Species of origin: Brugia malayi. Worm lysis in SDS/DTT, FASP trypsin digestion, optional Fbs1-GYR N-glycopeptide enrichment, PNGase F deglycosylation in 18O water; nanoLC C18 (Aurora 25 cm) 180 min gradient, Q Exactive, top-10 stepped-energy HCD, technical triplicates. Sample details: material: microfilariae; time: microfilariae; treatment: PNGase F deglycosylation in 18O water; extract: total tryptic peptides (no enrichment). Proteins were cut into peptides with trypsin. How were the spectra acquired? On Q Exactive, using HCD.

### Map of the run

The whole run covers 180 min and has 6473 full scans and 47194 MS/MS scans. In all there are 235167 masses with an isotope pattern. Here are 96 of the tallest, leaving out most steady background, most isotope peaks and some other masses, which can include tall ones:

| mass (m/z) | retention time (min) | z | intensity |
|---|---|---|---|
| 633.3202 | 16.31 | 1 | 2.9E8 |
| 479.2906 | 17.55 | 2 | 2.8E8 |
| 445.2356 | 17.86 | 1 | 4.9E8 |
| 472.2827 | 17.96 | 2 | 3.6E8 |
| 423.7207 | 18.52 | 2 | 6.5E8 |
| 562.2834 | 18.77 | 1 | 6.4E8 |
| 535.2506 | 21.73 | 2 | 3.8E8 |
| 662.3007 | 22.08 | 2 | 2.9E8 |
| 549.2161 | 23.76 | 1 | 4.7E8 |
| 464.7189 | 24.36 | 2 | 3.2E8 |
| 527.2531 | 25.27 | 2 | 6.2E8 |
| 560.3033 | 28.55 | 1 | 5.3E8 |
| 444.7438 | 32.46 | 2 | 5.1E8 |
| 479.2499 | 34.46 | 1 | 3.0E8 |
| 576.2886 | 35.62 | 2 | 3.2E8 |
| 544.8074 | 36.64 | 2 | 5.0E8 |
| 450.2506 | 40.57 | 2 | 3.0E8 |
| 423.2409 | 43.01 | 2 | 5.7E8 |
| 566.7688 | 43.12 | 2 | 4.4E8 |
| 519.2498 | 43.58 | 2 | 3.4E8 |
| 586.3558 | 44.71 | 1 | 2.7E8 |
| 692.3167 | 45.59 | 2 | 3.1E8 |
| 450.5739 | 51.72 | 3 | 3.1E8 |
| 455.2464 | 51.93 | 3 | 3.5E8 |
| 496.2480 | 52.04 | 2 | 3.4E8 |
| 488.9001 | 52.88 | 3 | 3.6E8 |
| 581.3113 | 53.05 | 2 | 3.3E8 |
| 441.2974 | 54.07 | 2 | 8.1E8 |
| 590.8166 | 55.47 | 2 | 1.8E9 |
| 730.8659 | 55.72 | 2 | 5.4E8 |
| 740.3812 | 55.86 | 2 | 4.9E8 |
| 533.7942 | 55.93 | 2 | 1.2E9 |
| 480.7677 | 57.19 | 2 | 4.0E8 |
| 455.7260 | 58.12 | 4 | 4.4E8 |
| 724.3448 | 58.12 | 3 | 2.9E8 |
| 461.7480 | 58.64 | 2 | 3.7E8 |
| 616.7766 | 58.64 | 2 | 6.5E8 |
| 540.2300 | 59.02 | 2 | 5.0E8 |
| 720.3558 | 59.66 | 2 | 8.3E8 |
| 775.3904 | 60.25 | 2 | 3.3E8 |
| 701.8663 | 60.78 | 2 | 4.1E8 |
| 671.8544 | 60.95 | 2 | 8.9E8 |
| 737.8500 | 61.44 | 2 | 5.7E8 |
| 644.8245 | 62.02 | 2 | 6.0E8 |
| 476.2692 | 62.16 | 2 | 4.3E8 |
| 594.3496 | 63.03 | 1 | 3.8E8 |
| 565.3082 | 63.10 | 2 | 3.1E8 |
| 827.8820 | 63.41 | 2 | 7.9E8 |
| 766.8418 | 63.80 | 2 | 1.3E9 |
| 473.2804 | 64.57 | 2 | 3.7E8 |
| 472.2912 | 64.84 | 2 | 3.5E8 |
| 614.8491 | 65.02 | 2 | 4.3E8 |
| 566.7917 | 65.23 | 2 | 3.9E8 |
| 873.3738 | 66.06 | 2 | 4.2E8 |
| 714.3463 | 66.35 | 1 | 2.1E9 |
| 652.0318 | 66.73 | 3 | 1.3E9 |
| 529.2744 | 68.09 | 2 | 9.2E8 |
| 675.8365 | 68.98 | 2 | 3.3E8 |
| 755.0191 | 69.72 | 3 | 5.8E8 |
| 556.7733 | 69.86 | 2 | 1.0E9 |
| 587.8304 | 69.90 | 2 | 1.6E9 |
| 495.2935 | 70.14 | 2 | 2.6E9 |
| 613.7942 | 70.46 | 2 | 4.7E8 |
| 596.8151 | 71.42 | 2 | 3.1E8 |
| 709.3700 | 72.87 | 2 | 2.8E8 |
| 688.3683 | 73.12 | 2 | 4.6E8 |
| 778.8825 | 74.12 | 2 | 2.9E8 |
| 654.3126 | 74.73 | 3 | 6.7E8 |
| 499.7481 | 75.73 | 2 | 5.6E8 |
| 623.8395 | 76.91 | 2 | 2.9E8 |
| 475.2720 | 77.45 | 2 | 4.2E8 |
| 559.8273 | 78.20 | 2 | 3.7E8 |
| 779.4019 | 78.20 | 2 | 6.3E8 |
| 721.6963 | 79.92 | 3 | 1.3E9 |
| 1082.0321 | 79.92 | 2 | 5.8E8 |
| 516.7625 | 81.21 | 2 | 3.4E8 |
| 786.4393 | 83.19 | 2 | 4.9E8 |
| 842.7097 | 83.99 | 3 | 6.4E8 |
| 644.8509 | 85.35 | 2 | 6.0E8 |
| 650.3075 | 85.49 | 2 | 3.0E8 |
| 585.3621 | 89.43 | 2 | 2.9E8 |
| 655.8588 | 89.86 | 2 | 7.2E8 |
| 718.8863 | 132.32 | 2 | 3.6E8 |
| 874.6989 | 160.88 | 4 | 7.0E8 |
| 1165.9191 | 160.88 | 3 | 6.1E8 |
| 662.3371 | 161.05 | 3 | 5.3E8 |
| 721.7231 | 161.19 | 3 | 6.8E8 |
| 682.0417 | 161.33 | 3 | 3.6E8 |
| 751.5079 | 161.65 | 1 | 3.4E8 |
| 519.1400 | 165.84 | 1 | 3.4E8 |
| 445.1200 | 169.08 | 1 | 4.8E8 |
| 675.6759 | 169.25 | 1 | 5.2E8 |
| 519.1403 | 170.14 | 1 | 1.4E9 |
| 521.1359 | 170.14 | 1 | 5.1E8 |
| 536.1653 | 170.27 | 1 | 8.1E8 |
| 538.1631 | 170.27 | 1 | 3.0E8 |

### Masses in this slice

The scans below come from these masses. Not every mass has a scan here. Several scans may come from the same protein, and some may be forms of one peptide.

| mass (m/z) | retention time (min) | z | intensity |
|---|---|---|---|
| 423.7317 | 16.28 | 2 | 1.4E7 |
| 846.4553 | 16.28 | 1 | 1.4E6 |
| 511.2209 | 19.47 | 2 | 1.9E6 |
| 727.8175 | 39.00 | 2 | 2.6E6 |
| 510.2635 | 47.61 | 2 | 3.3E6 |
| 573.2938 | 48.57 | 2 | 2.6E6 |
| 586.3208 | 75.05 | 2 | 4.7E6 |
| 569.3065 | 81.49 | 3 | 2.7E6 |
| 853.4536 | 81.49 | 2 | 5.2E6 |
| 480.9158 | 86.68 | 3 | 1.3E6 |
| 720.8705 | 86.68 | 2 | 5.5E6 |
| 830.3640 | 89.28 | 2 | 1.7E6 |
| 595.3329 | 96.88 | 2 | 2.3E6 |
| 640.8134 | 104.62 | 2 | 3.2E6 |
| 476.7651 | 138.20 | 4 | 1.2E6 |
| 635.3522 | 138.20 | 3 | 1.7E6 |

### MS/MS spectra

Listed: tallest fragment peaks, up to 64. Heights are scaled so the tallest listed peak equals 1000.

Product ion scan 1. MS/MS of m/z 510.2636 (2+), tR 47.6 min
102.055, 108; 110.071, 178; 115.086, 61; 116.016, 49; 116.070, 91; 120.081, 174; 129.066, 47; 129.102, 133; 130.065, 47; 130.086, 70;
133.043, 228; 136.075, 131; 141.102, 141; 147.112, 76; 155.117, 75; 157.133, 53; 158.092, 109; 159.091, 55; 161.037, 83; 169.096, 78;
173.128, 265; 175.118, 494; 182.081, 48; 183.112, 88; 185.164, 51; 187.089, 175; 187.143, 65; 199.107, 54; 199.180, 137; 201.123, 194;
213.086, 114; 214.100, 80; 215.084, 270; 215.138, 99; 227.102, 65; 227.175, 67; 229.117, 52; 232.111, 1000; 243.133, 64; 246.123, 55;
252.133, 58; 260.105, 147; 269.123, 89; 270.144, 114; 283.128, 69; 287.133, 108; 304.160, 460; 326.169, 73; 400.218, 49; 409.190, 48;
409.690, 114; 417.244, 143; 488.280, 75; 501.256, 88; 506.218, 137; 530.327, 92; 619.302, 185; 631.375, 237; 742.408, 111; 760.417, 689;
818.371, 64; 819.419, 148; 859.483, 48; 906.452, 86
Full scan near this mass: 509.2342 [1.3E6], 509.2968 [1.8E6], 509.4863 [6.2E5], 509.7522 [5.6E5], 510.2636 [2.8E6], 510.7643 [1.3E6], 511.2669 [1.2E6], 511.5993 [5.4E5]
Explained peaks:
175.118,y1 +R
304.160,y2 +E
417.244,y3 +I
530.327,y4 +L
631.375,y5 +T
760.417,y6 +E
859.483,y7 +V
260.105,b2 +C(+57.02)V
158.092,y1-NH3
287.133,y2-NH3
400.218,y3-NH3
742.408,y6-H2O
133.043,a1
232.111,a2
501.256,prec-H2O++
187.143,internal TL-CO
199.180,internal LI-CO
201.123,internal VE-CO
215.138,internal TL
227.175,internal LI
229.117,internal VE
243.133,internal IE
102.055,immonium E
Hits:
1) C(+57.02)VETLIER: very high
From: BMA-RPN-3 (bma-rpn-3, A0A0J9Y767)

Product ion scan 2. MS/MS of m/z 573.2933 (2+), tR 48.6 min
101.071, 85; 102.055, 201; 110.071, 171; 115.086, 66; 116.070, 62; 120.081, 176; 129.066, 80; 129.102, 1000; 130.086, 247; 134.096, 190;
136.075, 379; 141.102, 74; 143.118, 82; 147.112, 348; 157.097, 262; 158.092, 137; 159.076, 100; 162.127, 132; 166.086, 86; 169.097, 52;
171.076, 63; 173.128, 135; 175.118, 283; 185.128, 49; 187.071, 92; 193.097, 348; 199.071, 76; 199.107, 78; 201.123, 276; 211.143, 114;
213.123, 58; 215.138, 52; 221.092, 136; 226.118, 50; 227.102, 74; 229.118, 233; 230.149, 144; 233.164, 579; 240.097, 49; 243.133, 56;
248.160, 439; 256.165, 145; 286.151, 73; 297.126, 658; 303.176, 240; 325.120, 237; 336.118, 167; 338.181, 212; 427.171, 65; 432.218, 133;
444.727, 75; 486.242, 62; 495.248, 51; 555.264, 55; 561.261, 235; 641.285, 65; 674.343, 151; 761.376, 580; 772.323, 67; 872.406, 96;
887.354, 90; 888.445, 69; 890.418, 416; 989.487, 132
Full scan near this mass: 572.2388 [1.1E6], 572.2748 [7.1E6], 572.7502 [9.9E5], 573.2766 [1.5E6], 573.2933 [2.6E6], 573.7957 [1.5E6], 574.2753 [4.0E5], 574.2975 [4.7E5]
Explained peaks:
175.118,y1 +R
303.176,y2 +Q
432.218,y3 +E
561.261,y4 +E
674.343,y5 +I
761.376,y6 +S
890.418,y7 +E
989.487,y8 +V
495.248,y8++
157.097,b2 +GV
256.165,b3 +V
158.092,y1-NH3
286.151,y2-NH3
872.406,y7-H2O
486.242,y8-H2O++
129.102,a2
101.071,immonium Q
102.055,immonium E
Hits:
1) GVVESIEEQR: very high
From: BMA-RPN-3 (bma-rpn-3, A0A0J9Y767)

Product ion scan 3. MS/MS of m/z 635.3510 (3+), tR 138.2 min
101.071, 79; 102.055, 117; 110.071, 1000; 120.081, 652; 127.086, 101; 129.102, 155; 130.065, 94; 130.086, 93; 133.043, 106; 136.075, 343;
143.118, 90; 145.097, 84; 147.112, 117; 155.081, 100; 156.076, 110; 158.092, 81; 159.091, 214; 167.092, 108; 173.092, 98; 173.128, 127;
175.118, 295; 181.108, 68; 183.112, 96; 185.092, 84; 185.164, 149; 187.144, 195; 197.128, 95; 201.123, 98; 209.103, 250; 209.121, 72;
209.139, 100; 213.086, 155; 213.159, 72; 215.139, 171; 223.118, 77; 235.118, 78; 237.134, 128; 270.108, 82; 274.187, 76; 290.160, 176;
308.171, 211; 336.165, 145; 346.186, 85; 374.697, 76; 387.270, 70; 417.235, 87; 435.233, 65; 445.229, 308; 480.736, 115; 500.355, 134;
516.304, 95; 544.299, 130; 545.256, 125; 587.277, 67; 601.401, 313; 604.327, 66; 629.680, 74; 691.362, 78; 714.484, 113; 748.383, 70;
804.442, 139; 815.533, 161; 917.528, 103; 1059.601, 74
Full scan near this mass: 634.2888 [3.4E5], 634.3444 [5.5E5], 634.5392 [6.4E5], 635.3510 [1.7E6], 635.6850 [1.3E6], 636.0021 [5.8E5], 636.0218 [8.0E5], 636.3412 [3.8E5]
Explained peaks:
175.118,y1 +R
274.187,y2 +V
387.270,y3 +I
500.355,y4 +L
601.401,y5 +T
714.484,y6 +L
815.533,y7 +T
1059.601,y9 +DE
209.103,b2 +HA
308.171,b3 +V
445.229,b4 +H
223.118,b4++
544.299,b5 +V
691.362,b6 +F
346.186,b6++
748.383,b7 +G
374.697,b7++
480.736,b9++ +PD
545.256,b10++ +E
158.092,y1-NH3
290.160,b3-H2O
181.108,a2
417.235,a4
516.304,a5
629.680,prec-NH3+++
127.086,internal GP-CO
155.081,internal GP
185.092,internal PD-CO
185.164,internal IV-CO
187.144,internal TL-CO
197.128,internal TL-H2O
209.139,internal VH-CO
213.086,internal PD
213.159,internal IV
215.139,internal TL
237.134,internal VH
270.108,internal GPD
102.055,immonium E
110.071,immonium H
120.081,immonium F
Hits:
1) HAVHVFGPDETLTLIVR: very high
From: BMA-RPN-3 (bma-rpn-3, A0A0J9Y767)

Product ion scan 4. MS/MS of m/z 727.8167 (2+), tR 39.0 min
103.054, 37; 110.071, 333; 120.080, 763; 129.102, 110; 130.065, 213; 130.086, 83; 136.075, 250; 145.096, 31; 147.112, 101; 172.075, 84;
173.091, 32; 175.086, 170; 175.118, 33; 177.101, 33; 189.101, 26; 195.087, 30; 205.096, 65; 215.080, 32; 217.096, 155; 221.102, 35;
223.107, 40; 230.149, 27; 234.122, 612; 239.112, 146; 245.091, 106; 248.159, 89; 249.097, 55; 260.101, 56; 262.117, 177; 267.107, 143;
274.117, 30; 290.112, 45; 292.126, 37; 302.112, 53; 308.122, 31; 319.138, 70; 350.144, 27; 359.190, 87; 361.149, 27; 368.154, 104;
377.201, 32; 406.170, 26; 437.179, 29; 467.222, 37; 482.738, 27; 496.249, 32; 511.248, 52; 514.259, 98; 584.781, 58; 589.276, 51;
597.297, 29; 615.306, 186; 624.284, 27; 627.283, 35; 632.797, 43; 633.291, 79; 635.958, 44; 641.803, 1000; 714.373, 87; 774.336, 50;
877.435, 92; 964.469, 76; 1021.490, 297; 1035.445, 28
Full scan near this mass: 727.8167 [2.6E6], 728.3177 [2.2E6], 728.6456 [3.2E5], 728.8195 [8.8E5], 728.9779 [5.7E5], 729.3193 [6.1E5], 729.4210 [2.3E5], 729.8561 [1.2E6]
Explained peaks: no ion series assigned
Hits: no confident match

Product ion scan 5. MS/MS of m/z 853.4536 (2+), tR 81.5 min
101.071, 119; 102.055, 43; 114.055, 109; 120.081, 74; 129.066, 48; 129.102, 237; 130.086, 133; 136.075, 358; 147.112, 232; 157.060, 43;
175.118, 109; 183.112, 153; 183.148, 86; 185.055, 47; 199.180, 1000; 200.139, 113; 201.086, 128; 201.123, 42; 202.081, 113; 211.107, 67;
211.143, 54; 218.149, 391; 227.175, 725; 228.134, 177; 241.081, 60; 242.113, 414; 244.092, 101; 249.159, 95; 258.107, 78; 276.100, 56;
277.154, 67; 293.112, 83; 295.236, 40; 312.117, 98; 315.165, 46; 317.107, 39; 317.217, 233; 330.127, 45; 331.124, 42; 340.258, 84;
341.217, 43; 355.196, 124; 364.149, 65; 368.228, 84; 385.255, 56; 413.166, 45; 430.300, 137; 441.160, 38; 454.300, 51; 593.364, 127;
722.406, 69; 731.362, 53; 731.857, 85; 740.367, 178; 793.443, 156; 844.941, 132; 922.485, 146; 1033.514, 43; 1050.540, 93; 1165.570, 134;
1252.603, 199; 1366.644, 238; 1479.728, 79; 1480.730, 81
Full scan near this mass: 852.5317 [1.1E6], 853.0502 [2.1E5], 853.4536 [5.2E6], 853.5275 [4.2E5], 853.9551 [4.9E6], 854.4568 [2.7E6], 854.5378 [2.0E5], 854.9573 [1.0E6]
Explained peaks:
147.112,y1 +K
218.149,y2 +A
317.217,y3 +V
430.300,y4 +L
593.364,y5 +Y
722.406,y6 +E
793.443,y7 +A
922.485,y8 +E
1050.540,y9 +Q
1165.570,y10 +D
1252.603,y11 +S
1366.644,y12 +N
1479.728,y13 +L
740.367,y13++
227.175,b2 +LL
340.258,b3 +L
454.300,b4 +N
129.102,y1-H2O
130.086,y1-NH3
200.139,y2-H2O
201.123,y2-NH3
1033.514,y9-NH3
731.362,y13-H2O++
731.857,y13-NH3++
199.180,a2
844.941,prec-NH3++
201.086,internal EA
202.081,internal NS
228.134,internal LN
244.092,internal DQ
249.159,internal YL-CO
258.107,internal QE
277.154,internal YL
293.112,internal EY
312.117,internal EAE-H2O
315.165,internal LNS
317.107,internal NSD
330.127,internal EAE
331.124,internal SDQ
341.217,internal LLN
364.149,internal AEY
101.071,immonium Q
102.055,immonium E
136.075,immonium Y
1480.730,y13 13C
Hits:
1) LLLNSDQEAEYLVAK: very high
From: BMA-RPN-3 (bma-rpn-3, A0A0J9Y767)

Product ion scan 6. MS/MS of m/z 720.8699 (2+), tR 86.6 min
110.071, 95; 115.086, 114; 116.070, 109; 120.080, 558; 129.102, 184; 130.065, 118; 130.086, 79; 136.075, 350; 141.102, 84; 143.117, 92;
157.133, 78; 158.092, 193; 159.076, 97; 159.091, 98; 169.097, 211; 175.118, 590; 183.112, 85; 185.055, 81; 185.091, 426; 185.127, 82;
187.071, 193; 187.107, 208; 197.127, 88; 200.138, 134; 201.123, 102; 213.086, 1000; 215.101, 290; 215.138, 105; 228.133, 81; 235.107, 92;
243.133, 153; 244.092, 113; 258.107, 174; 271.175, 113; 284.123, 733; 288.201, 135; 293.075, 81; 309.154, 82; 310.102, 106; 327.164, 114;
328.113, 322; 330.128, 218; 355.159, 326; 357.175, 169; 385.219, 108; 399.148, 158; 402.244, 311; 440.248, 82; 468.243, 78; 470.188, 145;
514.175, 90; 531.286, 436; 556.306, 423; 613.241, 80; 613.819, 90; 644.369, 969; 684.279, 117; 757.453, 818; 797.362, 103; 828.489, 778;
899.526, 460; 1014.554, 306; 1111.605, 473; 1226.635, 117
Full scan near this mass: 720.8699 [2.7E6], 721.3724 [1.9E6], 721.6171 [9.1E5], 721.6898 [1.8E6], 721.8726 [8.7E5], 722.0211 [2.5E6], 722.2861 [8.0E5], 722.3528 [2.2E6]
Explained peaks:
175.118,y1 +R
288.201,y2 +L
402.244,y3 +N
531.286,y4 +E
644.369,y5 +L
757.453,y6 +I
828.489,y7 +A
899.526,y8 +A
1014.554,y9 +D
1111.605,y10 +P
556.306,y10++
1226.635,y11 +D
613.819,y11++
215.101,b2 +VD
330.128,b3 +D
613.241,b6 +PDA
684.279,b7 +A
797.362,b8 +I
158.092,y1-NH3
271.175,y2-NH3
385.219,y3-NH3
187.107,a2
157.133,internal AI-CO
159.076,internal DA-CO
185.091,internal DP-CO
185.127,internal AI
187.071,internal DA
200.138,internal NL-CO
213.086,internal DP
215.138,internal LE-CO
228.133,internal NL
243.133,internal LE
244.092,internal EN
258.107,internal DAA
284.123,internal PDA
328.113,internal DDP
355.159,internal PDAA
357.175,internal LEN
399.148,internal DPDA
468.243,internal PDAAI
Hits:
1) VDDPDAAILENLR: very high
From: BMA-RPN-3 (bma-rpn-3, A0A0J9Y767)

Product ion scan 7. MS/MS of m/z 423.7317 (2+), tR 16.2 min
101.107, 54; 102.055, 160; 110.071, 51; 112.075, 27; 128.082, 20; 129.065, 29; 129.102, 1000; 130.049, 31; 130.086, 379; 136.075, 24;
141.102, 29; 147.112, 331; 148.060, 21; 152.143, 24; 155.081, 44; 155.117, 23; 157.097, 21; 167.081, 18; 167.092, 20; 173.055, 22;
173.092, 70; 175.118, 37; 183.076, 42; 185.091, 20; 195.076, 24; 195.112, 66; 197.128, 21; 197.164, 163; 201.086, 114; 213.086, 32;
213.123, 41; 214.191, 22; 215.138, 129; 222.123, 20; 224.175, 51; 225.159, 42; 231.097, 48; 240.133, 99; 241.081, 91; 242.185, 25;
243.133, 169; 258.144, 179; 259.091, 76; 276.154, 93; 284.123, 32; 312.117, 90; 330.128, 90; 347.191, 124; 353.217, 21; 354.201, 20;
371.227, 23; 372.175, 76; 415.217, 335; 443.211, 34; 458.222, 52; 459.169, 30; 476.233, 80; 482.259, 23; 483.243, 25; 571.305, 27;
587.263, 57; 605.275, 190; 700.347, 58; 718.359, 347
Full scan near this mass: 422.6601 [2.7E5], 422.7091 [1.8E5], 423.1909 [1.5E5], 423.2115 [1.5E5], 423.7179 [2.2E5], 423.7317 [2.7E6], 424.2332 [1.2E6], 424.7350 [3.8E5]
Explained peaks:
147.112,y1 +K
276.154,y2 +E
347.191,y3 +A
476.233,y4 +E
605.275,y5 +E
718.359,y6 +L
242.185,b2 +KL
371.227,b3 +E
571.305,b5 +EA
700.347,b6 +E
129.102,y1-H2O
130.086,y1-NH3
258.144,y2-H2O
458.222,y4-H2O
587.263,y5-H2O
224.175,b2-H2O
225.159,b2-NH3
353.217,b3-H2O
354.201,b3-NH3
482.259,b4-H2O
483.243,b4-NH3
101.107,a1
214.191,a2
415.217,prec-NH3++
173.092,internal EA-CO
183.076,internal EA-H2O
201.086,internal EA
215.138,internal LE-CO
231.097,internal EE-CO
241.081,internal EE-H2O
243.133,internal LE
259.091,internal EE
312.117,internal EEA-H2O
330.128,internal EEA
372.175,internal LEE
443.211,internal LEEA
459.169,internal EEAE
102.055,immonium E
Hits:
1) KLEEAEK: very high
From: BMA-RPN-3 (bma-rpn-3, A0A0J9Y767)

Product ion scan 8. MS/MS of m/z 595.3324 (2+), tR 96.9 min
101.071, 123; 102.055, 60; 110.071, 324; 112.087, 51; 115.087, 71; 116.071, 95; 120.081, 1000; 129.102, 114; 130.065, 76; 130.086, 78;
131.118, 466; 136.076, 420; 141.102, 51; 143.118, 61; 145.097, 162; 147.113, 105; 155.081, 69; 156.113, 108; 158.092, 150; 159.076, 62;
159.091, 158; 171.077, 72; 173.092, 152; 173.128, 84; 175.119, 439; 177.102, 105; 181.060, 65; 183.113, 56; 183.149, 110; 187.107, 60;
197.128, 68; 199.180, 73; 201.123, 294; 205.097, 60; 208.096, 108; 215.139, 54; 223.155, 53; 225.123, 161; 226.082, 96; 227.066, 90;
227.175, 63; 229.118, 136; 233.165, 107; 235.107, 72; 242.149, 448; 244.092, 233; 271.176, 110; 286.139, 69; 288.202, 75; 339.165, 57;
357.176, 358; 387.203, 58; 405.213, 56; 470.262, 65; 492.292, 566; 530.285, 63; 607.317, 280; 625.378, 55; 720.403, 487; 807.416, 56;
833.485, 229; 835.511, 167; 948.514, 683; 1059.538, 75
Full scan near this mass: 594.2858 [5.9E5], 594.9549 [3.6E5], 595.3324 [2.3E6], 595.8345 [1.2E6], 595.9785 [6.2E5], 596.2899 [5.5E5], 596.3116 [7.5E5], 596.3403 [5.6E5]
Explained peaks:
175.119,y1 +R
288.202,y2 +I
492.292,y4 +GF
607.317,y5 +D
720.403,y6 +L
833.485,y7 +I
948.514,y8 +D
242.149,b2 +LQ
357.176,b3 +D
470.262,b4 +I
158.092,y1-NH3
271.176,y2-NH3
1059.538,y9-NH3
225.123,b2-NH3
339.165,b3-H2O
177.102,internal GF-CO
199.180,internal IL-CO
201.123,internal DI-CO
205.097,internal GF
227.175,internal IL
229.118,internal DI
244.092,internal QD
286.139,internal LDG
101.071,immonium Q
112.087,immonium R-NH3
120.081,immonium F
Hits:
1) LQDILDGFIR: very high
From: Eukaryotic translation initiation factor 5 (Bm13979, A0A0I9R342)

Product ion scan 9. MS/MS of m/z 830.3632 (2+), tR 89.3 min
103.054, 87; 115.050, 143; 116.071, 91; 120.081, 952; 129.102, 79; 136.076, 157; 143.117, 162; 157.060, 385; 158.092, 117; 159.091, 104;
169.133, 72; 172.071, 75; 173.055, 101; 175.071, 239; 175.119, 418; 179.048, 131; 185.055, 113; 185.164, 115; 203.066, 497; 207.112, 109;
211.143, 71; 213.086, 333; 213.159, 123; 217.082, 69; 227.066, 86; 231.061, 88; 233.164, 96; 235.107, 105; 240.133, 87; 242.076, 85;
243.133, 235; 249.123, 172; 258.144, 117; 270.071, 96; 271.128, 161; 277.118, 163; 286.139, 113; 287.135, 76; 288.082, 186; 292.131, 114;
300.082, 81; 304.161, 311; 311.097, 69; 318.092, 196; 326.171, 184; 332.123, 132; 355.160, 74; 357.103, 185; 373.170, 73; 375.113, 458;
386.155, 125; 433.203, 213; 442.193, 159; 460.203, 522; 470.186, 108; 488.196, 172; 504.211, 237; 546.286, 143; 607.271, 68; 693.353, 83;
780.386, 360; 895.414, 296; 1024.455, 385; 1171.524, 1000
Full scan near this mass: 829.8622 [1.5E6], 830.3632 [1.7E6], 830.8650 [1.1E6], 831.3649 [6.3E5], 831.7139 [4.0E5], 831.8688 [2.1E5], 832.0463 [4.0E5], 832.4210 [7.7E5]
Explained peaks:
175.119,y1 +R
304.161,y2 +E
433.203,y3 +E
546.286,y4 +I
693.353,y5 +F
780.386,y6 +S
895.414,y7 +D
1024.455,y8 +E
1171.524,y9 +F
203.066,b2 +SD
318.092,b3 +D
375.113,b4 +G
488.196,b5 +I
158.092,y1-NH3
287.135,y2-NH3
185.055,b2-H2O
300.082,b3-H2O
357.103,b4-H2O
470.186,b5-H2O
175.071,a2
460.203,a5
173.055,internal DG
207.112,internal SF-CO
231.061,internal DD
235.107,internal SF
243.133,internal IE
249.123,internal FE-CO
277.118,internal FE
286.139,internal DGI
288.082,internal DDG
120.081,immonium F
Hits:
1) SDDGIFEDSFIEER as its M+1 isotope: very high
From: Sorting nexin-3 (bma-snx-3, A0A0H5S3P0)

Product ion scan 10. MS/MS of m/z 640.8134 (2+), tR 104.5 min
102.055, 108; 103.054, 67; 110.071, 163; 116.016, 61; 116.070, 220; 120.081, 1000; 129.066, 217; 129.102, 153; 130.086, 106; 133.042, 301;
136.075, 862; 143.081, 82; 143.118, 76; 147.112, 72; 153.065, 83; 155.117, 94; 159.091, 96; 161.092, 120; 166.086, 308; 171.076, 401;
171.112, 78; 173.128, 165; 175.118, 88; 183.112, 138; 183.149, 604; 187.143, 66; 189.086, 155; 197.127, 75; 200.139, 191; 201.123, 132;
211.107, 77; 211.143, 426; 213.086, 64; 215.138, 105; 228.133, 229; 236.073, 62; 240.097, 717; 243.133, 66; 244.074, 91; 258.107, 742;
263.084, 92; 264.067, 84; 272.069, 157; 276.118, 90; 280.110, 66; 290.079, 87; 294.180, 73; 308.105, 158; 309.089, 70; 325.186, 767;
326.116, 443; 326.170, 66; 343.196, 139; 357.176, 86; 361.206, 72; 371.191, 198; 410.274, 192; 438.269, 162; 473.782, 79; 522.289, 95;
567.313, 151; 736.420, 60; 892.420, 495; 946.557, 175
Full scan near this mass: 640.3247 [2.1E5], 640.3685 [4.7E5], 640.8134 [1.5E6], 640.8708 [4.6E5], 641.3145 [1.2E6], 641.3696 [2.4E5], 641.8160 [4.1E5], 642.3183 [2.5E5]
Explained peaks: no ion series assigned
Hits: unassigned

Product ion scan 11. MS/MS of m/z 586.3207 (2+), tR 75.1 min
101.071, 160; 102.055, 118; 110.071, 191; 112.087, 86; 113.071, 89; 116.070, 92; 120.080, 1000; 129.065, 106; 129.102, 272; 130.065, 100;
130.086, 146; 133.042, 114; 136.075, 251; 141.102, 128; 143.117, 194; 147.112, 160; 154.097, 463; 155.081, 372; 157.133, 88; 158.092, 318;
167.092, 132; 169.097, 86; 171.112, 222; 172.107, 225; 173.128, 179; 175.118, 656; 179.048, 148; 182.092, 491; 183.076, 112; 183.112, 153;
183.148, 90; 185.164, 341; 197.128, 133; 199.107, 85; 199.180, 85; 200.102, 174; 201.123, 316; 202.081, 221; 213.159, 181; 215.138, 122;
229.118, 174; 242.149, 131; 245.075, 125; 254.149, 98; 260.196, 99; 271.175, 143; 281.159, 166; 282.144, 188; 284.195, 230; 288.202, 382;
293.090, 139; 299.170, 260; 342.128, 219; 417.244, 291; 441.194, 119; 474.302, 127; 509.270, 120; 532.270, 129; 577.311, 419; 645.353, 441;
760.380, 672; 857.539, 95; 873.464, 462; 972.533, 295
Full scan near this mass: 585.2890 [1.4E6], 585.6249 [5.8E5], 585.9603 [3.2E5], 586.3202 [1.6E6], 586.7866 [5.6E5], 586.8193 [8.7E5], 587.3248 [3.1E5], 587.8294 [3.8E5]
Explained peaks:
175.118,y1 +R
288.202,y2 +L
417.244,y3 +E
532.270,y4 +D
645.353,y5 +L
760.380,y6 +D
873.464,y7 +I
972.533,y8 +V
200.102,b2 +QA
299.170,b3 +V
158.092,y1-NH3
182.092,b2-H2O
183.076,b2-NH3
281.159,b3-H2O
282.144,b3-NH3
509.270,b5-H2O
101.071,a1
172.107,a2
271.175,a3
577.311,prec-H2O++
143.117,internal AV-CO
171.112,internal AV
185.164,internal VI-CO
201.123,internal ID-CO
213.159,internal VI
229.118,internal ID
245.075,internal DE
284.195,internal AVI
102.055,immonium E
112.087,immonium R-NH3
Hits:
1) QAVIDLDELR: very high
From: protein-serine/threonine phosphatase (Bm4034, A0A0K0JCW7)

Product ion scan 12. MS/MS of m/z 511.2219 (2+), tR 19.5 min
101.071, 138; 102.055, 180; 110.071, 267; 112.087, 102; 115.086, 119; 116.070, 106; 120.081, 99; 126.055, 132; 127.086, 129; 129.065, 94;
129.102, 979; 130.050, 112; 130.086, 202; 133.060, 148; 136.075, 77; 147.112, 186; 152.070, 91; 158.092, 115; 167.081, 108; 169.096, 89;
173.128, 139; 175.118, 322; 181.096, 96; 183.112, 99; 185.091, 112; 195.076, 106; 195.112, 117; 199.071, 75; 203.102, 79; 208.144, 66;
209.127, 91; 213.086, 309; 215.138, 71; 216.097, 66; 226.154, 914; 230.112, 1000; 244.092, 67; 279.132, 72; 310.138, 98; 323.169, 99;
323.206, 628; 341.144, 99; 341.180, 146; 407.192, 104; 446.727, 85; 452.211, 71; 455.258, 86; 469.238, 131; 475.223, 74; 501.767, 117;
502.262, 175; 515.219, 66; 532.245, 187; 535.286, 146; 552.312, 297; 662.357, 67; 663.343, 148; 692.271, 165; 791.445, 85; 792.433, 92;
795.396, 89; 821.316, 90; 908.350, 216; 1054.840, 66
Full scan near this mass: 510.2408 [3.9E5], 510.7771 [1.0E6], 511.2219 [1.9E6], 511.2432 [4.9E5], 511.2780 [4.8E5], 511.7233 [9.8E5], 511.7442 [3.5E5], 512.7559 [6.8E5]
Explained peaks:
175.118,y1 +R
475.223,y4 +GNE
532.245,y5 +G
692.271,y6 +C(+57.02)
821.316,y7 +E
908.350,y8 +S
158.092,y1-NH3
515.219,y5-NH3
183.112,b2-H2O
173.128,a2
102.055,immonium E
112.087,immonium R-NH3
Hits:
1) ISEC(+57.02)GGNER: high
From: protein-serine/threonine phosphatase (Bm4034, A0A0K0JCW7)

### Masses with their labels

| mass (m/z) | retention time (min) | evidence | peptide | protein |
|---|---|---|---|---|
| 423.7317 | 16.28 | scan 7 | KLEEAEK | bma-rpn-3 |
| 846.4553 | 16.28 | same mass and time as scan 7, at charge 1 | KLEEAEK | bma-rpn-3 |
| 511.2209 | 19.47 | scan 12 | ISEC(+57.02)GGNER | protein-serine/threonine phosphatase (A0A0K0JCW7) |
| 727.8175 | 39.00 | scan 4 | unassigned | - |
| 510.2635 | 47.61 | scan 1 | C(+57.02)VETLIER | bma-rpn-3 |
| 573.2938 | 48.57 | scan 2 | GVVESIEEQR | bma-rpn-3 |
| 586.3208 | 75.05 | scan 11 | QAVIDLDELR | protein-serine/threonine phosphatase (A0A0K0JCW7) |
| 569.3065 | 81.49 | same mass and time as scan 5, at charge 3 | LLLNSDQEAEYLVAK | bma-rpn-3 |
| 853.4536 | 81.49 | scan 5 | LLLNSDQEAEYLVAK | bma-rpn-3 |
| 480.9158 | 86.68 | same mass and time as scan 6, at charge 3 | VDDPDAAILENLR | bma-rpn-3 |
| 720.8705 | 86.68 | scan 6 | VDDPDAAILENLR | bma-rpn-3 |
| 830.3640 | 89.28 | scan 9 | SDDGIFEDSFIEER as its M+1 isotope | bma-snx-3 |
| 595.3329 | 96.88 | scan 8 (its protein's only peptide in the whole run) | LQDILDGFIR | Eukaryotic translation initiation factor 5 (A0A0I9R342) (rests on one peptide) |
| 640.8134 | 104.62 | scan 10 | unassigned | - |
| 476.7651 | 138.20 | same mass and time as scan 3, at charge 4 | HAVHVFGPDETLTLIVR | bma-rpn-3 |
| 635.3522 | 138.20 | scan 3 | HAVHVFGPDETLTLIVR | bma-rpn-3 |

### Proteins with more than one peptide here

- Scans 1, 2, 3, 5, 6 and 7: 6 peptides of BMA-RPN-3 (bma-rpn-3, A0A0J9Y767). These scans cover residues 35-47, 161-175, 363-379, 408-422 and 490-499 of its 520 residues.
- Scans 11 and 12: 2 peptides of protein-serine/threonine phosphatase (Bm4034, A0A0K0JCW7). These scans cover residues 13-21 and 162-171 of its 578 residues.